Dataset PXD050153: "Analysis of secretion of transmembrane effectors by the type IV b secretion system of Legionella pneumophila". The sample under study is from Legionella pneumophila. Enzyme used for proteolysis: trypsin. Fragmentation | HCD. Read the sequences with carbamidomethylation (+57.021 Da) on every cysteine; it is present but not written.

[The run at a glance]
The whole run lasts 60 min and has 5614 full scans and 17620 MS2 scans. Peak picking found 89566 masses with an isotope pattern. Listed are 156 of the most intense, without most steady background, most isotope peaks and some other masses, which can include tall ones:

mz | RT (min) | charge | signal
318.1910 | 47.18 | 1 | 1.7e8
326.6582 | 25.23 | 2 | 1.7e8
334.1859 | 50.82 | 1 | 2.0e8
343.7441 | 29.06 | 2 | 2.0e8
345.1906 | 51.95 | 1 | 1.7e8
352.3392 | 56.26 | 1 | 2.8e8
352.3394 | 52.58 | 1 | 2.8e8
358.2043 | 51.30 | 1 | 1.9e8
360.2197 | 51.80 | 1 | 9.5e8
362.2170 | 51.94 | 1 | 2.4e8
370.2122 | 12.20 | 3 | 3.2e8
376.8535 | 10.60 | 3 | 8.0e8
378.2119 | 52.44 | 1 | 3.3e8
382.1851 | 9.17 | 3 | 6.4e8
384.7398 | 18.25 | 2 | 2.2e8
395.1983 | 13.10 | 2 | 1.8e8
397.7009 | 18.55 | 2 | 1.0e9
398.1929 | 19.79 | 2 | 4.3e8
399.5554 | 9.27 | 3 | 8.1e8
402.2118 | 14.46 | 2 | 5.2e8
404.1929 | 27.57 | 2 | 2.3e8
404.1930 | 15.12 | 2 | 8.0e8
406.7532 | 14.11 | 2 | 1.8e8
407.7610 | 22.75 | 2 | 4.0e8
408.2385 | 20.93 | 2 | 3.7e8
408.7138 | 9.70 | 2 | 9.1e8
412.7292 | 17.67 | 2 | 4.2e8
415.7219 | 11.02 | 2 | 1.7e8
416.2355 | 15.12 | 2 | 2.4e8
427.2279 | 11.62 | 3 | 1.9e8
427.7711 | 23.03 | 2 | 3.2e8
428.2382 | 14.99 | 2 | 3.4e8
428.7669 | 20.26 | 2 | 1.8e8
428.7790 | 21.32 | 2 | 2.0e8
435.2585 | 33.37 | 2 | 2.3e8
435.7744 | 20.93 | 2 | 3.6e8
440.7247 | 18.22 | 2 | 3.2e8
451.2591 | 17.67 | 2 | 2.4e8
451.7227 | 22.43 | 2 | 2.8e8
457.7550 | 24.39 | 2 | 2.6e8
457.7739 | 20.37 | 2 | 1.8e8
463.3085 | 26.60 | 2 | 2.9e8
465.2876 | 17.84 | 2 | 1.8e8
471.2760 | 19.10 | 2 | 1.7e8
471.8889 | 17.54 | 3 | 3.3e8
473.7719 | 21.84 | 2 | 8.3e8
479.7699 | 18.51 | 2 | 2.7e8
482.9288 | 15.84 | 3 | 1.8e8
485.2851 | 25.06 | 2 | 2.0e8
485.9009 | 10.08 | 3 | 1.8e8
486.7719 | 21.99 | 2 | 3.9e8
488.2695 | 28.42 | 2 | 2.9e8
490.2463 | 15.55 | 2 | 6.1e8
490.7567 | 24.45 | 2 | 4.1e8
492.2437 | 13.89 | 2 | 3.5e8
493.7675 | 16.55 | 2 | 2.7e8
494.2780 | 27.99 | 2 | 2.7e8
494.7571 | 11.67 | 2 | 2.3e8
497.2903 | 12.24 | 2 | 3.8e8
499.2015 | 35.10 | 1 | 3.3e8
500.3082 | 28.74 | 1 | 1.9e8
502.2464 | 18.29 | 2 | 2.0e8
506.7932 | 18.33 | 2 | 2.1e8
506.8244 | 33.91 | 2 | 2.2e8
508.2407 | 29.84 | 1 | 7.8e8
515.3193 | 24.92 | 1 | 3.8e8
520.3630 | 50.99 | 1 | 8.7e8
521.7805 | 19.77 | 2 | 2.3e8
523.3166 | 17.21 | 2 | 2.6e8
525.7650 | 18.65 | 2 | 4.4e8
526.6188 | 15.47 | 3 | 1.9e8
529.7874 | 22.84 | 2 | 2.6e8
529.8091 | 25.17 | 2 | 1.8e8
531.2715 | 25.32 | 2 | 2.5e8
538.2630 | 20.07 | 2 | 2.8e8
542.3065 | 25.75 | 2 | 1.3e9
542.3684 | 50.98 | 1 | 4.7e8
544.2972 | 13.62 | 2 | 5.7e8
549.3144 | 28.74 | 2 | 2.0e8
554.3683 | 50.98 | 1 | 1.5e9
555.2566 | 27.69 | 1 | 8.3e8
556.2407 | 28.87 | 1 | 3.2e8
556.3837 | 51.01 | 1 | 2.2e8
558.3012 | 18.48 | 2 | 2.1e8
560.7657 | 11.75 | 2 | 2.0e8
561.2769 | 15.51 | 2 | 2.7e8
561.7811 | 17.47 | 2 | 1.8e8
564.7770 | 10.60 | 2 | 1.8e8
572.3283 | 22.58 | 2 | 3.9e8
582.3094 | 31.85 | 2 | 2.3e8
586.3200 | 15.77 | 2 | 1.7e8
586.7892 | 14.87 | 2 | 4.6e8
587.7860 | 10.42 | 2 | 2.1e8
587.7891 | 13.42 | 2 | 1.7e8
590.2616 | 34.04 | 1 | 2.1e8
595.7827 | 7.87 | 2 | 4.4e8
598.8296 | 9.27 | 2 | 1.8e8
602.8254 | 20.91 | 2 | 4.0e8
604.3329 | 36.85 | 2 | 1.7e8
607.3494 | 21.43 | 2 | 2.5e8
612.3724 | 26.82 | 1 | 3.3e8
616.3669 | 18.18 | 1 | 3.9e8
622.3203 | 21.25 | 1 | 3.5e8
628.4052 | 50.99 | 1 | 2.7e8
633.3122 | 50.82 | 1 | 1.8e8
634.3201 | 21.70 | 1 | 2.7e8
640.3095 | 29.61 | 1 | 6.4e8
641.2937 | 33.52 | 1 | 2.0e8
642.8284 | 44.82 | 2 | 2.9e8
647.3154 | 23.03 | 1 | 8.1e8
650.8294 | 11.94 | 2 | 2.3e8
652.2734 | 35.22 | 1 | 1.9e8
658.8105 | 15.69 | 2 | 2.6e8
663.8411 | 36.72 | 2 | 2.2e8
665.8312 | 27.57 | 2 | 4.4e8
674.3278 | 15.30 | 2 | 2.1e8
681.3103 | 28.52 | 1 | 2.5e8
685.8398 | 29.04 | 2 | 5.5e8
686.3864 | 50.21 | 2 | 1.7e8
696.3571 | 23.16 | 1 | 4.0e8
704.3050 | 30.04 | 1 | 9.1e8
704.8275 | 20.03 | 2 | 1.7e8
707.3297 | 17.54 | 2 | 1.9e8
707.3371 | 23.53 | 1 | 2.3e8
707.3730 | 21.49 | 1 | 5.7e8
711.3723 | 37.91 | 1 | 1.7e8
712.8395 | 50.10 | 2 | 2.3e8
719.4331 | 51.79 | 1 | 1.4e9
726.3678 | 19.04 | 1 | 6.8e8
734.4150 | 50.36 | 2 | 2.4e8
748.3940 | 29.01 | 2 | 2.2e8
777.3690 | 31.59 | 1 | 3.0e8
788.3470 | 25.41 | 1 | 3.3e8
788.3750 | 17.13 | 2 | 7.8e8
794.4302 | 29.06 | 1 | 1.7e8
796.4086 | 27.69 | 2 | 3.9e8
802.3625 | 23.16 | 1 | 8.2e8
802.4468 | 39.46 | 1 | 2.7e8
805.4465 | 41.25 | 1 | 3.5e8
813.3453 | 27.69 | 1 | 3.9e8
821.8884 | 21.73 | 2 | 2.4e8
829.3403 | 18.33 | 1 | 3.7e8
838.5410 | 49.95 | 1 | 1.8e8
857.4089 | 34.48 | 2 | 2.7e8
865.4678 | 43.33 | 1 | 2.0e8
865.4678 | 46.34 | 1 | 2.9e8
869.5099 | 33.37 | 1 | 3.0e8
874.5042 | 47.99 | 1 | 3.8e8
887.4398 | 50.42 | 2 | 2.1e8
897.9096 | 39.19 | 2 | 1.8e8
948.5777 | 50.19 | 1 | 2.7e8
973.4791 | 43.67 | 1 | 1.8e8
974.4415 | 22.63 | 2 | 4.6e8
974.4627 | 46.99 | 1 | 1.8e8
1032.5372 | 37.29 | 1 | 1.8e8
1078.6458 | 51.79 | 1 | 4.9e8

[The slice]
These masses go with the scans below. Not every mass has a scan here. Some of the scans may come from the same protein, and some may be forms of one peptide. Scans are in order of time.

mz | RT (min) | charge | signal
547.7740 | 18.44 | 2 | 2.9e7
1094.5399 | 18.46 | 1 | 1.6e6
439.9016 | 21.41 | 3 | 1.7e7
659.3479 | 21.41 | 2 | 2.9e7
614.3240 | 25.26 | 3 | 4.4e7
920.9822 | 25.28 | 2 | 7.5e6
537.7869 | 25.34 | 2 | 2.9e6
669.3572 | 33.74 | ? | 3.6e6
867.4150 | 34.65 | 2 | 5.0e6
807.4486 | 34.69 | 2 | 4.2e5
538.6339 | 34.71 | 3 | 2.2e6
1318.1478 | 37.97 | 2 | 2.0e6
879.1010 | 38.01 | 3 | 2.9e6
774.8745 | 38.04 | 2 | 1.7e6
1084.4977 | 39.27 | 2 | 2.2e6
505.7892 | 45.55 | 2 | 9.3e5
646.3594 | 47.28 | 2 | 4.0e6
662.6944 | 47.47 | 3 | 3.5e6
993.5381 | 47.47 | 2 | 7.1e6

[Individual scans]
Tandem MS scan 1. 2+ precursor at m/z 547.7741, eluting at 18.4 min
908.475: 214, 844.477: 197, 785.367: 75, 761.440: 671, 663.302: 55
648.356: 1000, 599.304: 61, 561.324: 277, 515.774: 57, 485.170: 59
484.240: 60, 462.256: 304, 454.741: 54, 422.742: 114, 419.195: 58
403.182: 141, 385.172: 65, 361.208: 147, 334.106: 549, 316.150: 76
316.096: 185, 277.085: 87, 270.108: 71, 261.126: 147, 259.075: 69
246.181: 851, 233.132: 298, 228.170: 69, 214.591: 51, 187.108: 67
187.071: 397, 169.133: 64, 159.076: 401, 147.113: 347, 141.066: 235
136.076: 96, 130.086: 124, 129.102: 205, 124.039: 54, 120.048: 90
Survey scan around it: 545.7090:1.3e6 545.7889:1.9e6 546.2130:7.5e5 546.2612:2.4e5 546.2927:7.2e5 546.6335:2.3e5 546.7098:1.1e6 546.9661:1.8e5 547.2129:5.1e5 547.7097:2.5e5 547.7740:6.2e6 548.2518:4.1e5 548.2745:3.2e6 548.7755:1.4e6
Putative IDs:
* GEM[+15.9949]LSVTDVK - 99%
From: Septum site-determining protein MinD (minD, Q5ZUR8)
Peak labels:
129.102  y1-H2O
130.086  y1-NH3
147.113  y1
159.076  a2
187.071  b2
187.108  internal SV
228.170  y2-H2O
233.132  internal M[+15.9949]L-CO
246.181  y2
259.075  internal EM[+15.9949]-H2O
261.126  internal M[+15.9949]L
270.108  b3-CH4SO
277.085  internal EM[+15.9949]
316.096  b3-H2O
316.150  internal VTD
334.106  b3
361.208  y3
403.182  internal SVTD
422.742  y8-CH4SO++
454.741  y8++
462.256  y4
515.774  p-CH4SO++
561.324  y5
648.356  y6
761.440  y7
785.367  b8-CH4SO
844.477  y8-CH4SO
908.475  y8

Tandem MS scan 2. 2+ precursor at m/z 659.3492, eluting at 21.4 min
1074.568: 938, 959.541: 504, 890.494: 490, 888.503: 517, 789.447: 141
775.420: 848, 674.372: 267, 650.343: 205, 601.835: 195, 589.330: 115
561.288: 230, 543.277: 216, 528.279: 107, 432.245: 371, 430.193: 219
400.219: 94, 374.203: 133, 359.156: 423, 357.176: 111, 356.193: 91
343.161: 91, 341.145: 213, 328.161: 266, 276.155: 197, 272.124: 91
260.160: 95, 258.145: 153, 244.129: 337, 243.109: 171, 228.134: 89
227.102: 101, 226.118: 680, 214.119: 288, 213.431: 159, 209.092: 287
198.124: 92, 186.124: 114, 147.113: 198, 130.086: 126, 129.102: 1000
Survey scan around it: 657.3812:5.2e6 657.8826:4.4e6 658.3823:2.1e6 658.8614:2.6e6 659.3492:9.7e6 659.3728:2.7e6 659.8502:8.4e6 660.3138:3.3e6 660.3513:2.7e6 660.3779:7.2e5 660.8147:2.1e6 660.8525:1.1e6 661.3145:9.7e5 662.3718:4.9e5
Putative IDs:
* DKDALTLEGVEK - 99%
From: Septum site-determining protein MinD (minD, Q5ZUR8)
Peak labels:
129.102  y1-H2O
130.086  y1-NH3
147.113  y1
226.118  b2-H2O
227.102  b2-NH3
244.129  b2
258.145  y2-H2O
276.155  y2
341.145  b3-H2O
359.156  b3
430.193  b4
432.245  y4
543.277  b5
561.288  y5
601.835  y11++
650.343  p-H2O++
674.372  y6
775.420  y7
888.503  y8
959.541  y9
1074.568  y10

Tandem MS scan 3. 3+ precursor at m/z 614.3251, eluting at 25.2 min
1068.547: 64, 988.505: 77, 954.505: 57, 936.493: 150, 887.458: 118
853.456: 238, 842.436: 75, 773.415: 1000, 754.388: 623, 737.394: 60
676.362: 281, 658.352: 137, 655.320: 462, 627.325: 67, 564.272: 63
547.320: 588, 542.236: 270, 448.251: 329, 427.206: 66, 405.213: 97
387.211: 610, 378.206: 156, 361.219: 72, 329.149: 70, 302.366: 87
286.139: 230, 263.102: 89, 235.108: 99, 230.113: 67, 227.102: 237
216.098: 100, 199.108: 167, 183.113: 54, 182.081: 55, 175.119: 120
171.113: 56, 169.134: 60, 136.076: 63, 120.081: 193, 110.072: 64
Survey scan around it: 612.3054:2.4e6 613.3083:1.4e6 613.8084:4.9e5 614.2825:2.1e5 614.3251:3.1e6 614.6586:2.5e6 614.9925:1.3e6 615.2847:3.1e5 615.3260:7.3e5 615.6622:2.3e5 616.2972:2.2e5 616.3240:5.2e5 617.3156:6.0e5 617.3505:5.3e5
Putative IDs:
* FADHAIVVTNPEVSSVR - 99%
From: Septum site-determining protein MinD (minD, Q5ZUR8)
Peak labels:
110.072  imm. H
120.081  imm. F
175.119  y1
199.108  internal PE-CO
216.098  internal TN
227.102  internal PE
361.219  y3
378.206  y7-H2O++
387.211  y7++
448.251  y4
542.236  b5
547.320  y5
627.325  a6
655.320  b6
658.352  y6-H2O
676.362  y6
754.388  b7
773.415  y7
853.456  b8
887.458  y8
936.493  b9-H2O
954.505  b9
988.505  y9
1068.547  b10

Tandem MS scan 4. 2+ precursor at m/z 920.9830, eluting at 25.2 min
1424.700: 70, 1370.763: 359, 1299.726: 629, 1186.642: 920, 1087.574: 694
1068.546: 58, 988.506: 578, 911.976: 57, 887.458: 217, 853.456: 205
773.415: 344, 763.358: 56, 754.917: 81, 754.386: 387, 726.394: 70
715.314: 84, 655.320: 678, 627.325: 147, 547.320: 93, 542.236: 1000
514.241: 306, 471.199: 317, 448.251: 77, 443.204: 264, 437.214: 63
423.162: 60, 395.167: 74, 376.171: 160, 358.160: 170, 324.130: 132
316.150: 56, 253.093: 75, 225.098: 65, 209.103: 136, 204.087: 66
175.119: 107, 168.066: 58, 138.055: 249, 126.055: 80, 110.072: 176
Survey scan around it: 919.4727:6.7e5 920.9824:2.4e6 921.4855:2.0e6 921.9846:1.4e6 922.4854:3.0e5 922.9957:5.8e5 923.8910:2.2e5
Same neutral mass as scan 3, in a different charge state and at about the same time. Recurring here: scan 3's b8, b10, y1, y4, y5, y7, y8 and y9.
Putative IDs:
* FADHAIVVTNPEVSSVR - 99%
From: Septum site-determining protein MinD (minD, Q5ZUR8)
Peak labels:
110.072  imm. H
175.119  y1
209.103  internal HA
225.098  internal DH-CO
253.093  internal DH
316.150  internal EVS
324.130  internal ADH
395.167  internal ADHA
437.214  internal DHAI
443.204  a4
448.251  y4
471.199  b4
514.241  a5
542.236  b5
547.320  y5
627.325  a6
655.320  b6
726.394  a7
754.386  b7
773.415  y7
853.456  b8
887.458  y8
911.976  p-H2O++
988.506  y9
1068.546  b10
1087.574  y10
1186.642  y11
1299.726  y12
1370.763  y13

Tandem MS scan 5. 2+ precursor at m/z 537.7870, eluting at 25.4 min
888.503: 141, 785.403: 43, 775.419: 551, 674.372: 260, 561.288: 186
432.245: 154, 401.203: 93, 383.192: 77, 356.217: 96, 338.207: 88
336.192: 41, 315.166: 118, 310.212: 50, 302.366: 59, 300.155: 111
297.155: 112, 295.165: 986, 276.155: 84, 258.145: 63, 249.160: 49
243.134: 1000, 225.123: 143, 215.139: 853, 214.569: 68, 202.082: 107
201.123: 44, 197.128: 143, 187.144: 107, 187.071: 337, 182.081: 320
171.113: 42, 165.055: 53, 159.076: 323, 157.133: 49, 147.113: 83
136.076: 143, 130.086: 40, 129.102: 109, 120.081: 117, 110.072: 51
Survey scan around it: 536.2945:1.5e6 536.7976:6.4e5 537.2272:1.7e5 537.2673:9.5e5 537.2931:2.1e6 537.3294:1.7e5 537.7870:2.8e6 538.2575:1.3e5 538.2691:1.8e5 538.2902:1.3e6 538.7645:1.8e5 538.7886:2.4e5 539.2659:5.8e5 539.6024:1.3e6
Relative to scan 2, the neutral mass is about 243.12 Da lighter. Shared peaks include scan 2's y1, y2, y4, y5, y6, y7 and y8. Moved by the same mass: that scan's b4 to 187.071 (b2 here), b5 to 300.155 (b3 here).
Putative IDs:
* DALTLEGVEK - 99%
From: Septum site-determining protein MinD (minD, Q5ZUR8)
Peak labels:
129.102  y1-H2O
130.086  y1-NH3
147.113  y1
159.076  a2
187.071  b2
258.145  y2-H2O
276.155  y2
300.155  b3
383.192  b4-H2O
401.203  b4
432.245  y4
561.288  y5
674.372  y6
775.419  y7
888.503  y8

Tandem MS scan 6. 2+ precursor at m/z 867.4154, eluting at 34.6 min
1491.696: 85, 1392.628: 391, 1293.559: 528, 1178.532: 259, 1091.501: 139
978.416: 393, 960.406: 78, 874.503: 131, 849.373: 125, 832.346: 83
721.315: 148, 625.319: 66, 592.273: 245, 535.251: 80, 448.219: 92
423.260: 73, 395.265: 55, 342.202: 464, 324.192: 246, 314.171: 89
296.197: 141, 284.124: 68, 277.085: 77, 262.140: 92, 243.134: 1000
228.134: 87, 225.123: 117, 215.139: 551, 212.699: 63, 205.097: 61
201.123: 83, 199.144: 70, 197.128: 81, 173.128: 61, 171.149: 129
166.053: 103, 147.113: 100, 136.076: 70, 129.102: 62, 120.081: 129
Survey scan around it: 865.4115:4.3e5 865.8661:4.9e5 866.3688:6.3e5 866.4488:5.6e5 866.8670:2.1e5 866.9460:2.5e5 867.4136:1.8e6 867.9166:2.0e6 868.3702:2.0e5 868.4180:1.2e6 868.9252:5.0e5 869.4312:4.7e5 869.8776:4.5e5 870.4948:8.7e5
Putative IDs:
* ELVVDSIEQEGSWDK - 99%
From: Sel1 repeat family protein (JBJ86_03240, A0AAN5PG60)
Peak labels:
129.102  y1-H2O
147.113  y1
171.149  internal VV-CO
173.128  internal SI-CO
199.144  internal VV
201.123  internal SI
215.139  a2
225.123  b2-H2O
243.134  b2
262.140  y2
314.171  internal VVD
324.192  b3-H2O
342.202  b3
423.260  b4-H2O
448.219  y3
535.251  y4
592.273  y5
625.319  b6-H2O
721.315  y6
832.346  y7-NH3
849.373  y7
960.406  y8-H2O
978.416  y8
1091.501  y9
1178.532  y10
1293.559  y11
1392.628  y12
1491.696  y13

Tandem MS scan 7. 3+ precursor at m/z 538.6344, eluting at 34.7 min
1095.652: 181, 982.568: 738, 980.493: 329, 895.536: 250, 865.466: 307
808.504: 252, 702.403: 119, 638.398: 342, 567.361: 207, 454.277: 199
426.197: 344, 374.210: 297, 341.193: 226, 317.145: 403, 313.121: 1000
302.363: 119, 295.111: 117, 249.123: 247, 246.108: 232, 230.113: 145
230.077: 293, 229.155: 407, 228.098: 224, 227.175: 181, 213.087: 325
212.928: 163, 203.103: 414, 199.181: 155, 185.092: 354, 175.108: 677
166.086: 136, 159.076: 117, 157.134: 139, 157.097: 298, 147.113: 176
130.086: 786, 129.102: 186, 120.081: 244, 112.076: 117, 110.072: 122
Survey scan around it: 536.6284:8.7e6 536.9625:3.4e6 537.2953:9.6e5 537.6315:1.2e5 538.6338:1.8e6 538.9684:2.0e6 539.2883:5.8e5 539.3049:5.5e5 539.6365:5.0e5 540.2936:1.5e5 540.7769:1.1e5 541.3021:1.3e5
Putative IDs:
* TTSSAAISSGLALLGHK - 99%
From: Septum site-determining protein MinD (minD, Q5ZUR8)
Peak labels:
110.072  imm. H
129.102  y1-H2O
130.086  y1-NH3
147.113  y1
159.076  internal SA
175.108  a2
185.092  b2-H2O
199.181  internal LL-CO
203.103  b2
227.175  internal LL
228.098  internal SSA-H2O
230.113  internal SAA
246.108  internal SSA
317.145  internal SSAA
341.193  y3
454.277  y4
567.361  y5
638.398  y6
808.504  y8
895.536  y9
982.568  y10
1095.652  y11

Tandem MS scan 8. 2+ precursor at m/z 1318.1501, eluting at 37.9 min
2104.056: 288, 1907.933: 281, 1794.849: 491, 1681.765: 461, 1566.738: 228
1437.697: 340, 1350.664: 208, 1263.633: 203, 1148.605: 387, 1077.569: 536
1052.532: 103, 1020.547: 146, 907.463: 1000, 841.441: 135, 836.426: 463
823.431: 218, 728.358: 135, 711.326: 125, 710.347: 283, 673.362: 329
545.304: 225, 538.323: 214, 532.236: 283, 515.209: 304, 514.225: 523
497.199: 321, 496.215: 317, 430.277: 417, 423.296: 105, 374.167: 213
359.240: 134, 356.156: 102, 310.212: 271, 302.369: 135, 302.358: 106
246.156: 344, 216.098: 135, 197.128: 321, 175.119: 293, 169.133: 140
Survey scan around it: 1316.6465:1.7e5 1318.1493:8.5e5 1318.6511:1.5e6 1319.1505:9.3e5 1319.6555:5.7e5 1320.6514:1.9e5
Putative IDs:
* ASNTGTPVILDESSDAGIAYQDAIAR - 99%
From: Septum site-determining protein MinD (minD, Q5ZUR8)
Peak labels:
169.133  internal PV-CO
175.119  y1
197.128  internal PV
216.098  internal NT
246.156  y2
310.212  internal PVI
356.156  b4-H2O
359.240  y3
374.167  b4
423.296  internal PVIL
430.277  y4
514.225  b6-H2O
515.209  b6-NH3
532.236  b6
538.323  internal PVILD
545.304  y5
673.362  y6
710.347  b8-H2O
711.326  b8-NH3
728.358  b8
823.431  b9-H2O
836.426  y7
841.441  b9
907.463  y8
1020.547  y9
1052.532  y20++
1077.569  y10
1148.605  y11
1263.633  y12
1350.664  y13
1437.697  y14
1566.738  y15
1681.765  y16
1794.849  y17
1907.933  y18
2104.056  y20

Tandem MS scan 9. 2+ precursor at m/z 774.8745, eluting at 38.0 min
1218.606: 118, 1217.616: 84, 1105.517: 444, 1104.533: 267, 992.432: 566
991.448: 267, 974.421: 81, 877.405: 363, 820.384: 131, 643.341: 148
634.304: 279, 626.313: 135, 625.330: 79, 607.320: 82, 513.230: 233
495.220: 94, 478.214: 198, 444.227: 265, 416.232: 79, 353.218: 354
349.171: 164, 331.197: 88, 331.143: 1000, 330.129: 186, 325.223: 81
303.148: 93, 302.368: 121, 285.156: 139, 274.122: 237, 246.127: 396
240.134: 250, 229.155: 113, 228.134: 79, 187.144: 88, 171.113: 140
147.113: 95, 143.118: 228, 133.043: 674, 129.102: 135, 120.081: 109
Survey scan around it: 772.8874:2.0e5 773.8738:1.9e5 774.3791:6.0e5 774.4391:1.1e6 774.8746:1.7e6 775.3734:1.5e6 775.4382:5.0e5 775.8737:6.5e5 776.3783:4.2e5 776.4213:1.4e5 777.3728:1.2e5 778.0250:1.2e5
Putative IDs:
* GLCIIN[+0.9840]GWGVESDK - 98%
From: Sel1 repeat family protein (JBJ86_03240, A0AAN5PG60)
Peak labels:
129.102  y1-H2O
133.043  imm. C(cam)
143.118  a2
147.113  y1
171.113  b2
246.127  internal LC-CO
274.122  internal LC
303.148  a3
331.143  b3
349.171  y3
416.232  a4
444.227  b4
478.214  y4
634.304  y6
820.384  y7
877.405  y8
974.421  y9-H2O
992.432  y9
1105.517  y10
1218.606  y11

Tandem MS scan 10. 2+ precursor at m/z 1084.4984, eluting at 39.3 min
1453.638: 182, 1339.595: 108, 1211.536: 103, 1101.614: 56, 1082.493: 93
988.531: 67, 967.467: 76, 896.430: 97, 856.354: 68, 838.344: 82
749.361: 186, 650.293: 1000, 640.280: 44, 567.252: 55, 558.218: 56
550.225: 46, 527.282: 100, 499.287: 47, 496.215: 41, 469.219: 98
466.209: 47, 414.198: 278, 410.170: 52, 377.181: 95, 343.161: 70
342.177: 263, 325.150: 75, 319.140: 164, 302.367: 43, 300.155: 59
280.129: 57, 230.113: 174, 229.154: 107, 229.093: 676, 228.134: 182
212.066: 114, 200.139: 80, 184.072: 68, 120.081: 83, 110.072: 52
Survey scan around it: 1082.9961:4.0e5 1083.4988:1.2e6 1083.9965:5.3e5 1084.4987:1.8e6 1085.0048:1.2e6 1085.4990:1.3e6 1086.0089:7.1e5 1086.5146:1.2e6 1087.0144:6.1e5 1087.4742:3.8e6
Putative IDs: unassigned

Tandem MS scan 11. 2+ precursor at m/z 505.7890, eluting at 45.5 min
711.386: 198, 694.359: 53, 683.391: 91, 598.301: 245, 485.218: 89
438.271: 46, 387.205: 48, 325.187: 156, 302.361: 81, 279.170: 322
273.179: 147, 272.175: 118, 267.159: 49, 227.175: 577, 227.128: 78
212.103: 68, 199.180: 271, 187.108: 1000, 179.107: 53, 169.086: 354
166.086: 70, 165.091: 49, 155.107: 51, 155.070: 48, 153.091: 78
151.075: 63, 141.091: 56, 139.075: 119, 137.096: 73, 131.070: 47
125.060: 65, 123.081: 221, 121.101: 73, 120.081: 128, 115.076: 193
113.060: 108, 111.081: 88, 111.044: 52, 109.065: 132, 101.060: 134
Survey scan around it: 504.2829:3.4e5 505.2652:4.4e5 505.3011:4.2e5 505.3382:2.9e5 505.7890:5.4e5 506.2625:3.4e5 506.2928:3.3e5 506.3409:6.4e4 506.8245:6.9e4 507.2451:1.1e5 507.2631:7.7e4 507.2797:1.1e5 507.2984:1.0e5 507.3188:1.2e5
Putative IDs:
* IPNLCILPA - 99%
From: Septum site-determining protein MinD (minD, Q5ZUR8)
Peak labels:
187.108  y2
325.187  b3
387.205  internal LCI
438.271  b4
485.218  internal PNLC
598.301  b5
683.391  a6
694.359  b6-NH3
711.386  b6

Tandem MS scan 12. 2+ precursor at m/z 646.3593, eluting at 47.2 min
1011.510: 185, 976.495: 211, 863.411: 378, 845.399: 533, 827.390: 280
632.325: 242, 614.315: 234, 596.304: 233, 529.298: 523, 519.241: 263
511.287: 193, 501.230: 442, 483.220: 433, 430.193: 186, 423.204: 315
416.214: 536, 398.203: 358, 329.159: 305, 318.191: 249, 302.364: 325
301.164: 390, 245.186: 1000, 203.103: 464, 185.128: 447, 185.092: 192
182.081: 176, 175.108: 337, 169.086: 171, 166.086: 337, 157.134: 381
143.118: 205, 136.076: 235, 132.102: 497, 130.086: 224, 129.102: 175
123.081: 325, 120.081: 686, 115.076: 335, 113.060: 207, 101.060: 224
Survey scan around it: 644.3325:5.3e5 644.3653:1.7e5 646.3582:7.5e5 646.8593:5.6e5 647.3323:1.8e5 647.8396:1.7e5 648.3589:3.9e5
Relative to scan 7, the neutral mass is about 322.18 Da lighter. The peaks in common include that scan's b2. Moved by the same mass: scan 7's y4 to 132.102 (y1 here), y5 to 245.186 (y2 here).
Putative IDs:
* TTSSAAISSGLALL - 99%
From: Septum site-determining protein MinD (minD, Q5ZUR8)
Peak labels:
132.102  y1
175.108  a2
185.092  b2-H2O
203.103  b2
245.186  y2
430.193  b5-H2O
501.230  b6-H2O
519.241  b6
614.315  b7-H2O
632.325  b7
845.399  b10-H2O
863.411  b10
976.495  b11

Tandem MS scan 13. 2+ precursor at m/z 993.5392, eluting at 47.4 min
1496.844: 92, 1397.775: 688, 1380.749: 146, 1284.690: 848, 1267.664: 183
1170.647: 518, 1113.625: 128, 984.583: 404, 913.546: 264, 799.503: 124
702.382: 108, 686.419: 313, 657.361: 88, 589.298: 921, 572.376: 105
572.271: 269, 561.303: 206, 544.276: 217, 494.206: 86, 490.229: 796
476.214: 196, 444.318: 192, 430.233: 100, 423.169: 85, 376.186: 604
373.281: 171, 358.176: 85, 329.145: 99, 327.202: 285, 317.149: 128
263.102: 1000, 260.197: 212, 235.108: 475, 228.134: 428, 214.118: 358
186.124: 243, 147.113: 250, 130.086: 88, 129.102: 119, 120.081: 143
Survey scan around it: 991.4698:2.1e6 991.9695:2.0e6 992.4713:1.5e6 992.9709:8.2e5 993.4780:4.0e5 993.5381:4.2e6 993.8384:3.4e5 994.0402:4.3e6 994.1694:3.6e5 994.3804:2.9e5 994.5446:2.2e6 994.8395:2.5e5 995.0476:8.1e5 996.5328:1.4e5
Putative IDs:
* DFINVINGEANLNQALIK - 99%
From: Septum site-determining protein MinD (minD, Q5ZUR8)
Peak labels:
120.081  imm. F
129.102  y1-H2O
130.086  y1-NH3
147.113  y1
186.124  internal NV-CO
214.118  internal NV
228.134  internal IN
235.108  a2
260.197  y2
263.102  b2
327.202  internal INV
358.176  b3-H2O
373.281  y3
376.186  b3
444.318  y4
490.229  b4
561.303  a5
572.271  b5-NH3
572.376  y5
589.298  b5
686.419  y6
702.382  b6
799.503  y7
913.546  y8
984.583  y9
1113.625  y10
1170.647  y11
1267.664  y12-NH3
1284.690  y12
1380.749  y13-NH3
1397.775  y13
1496.844  y14

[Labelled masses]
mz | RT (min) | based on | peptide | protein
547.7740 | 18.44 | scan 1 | GEM[+15.9949]LSVTDVK | minD
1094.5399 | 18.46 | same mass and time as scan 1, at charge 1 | GEM[+15.9949]LSVTDVK | minD
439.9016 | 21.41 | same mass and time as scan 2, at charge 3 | DKDALTLEGVEK | minD
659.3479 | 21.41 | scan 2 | DKDALTLEGVEK | minD
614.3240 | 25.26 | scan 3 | FADHAIVVTNPEVSSVR | minD
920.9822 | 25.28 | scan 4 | FADHAIVVTNPEVSSVR | minD
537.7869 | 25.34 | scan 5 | DALTLEGVEK | minD
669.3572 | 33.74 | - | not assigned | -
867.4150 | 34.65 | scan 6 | ELVVDSIEQEGSWDK | Sel1 repeat family protein (A0AAN5PG60)
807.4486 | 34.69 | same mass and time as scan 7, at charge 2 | TTSSAAISSGLALLGHK | minD
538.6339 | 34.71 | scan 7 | TTSSAAISSGLALLGHK | minD
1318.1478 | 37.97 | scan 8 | ASNTGTPVILDESSDAGIAYQDAIAR | minD
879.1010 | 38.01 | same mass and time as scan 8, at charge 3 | ASNTGTPVILDESSDAGIAYQDAIAR | minD
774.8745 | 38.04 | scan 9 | GLCIIN[+0.9840]GWGVESDK | Sel1 repeat family protein (A0AAN5PG60)
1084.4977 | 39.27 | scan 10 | not assigned | -
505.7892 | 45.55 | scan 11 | IPNLCILPA | minD
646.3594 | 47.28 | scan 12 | TTSSAAISSGLALL | minD
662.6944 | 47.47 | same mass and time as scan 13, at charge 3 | DFINVINGEANLNQALIK | minD
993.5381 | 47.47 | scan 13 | DFINVINGEANLNQALIK | minD

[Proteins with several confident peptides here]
- Scans 1, 2, 3, 4, 5, 7, 8, 11, 12 and 13: 9 peptides of Septum site-determining protein MinD (minD, Q5ZUR8). These scans cover residues 17-33, 59-76, 80-88, 93-104, 134-150, 190-199 and 219-244 of its 276 residues.
- Scans 6 and 9: 2 peptides of Sel1 repeat family protein (JBJ86_03240, A0AAN5PG60). These scans cover residues 138-151 and 156-170 of its 197 residues.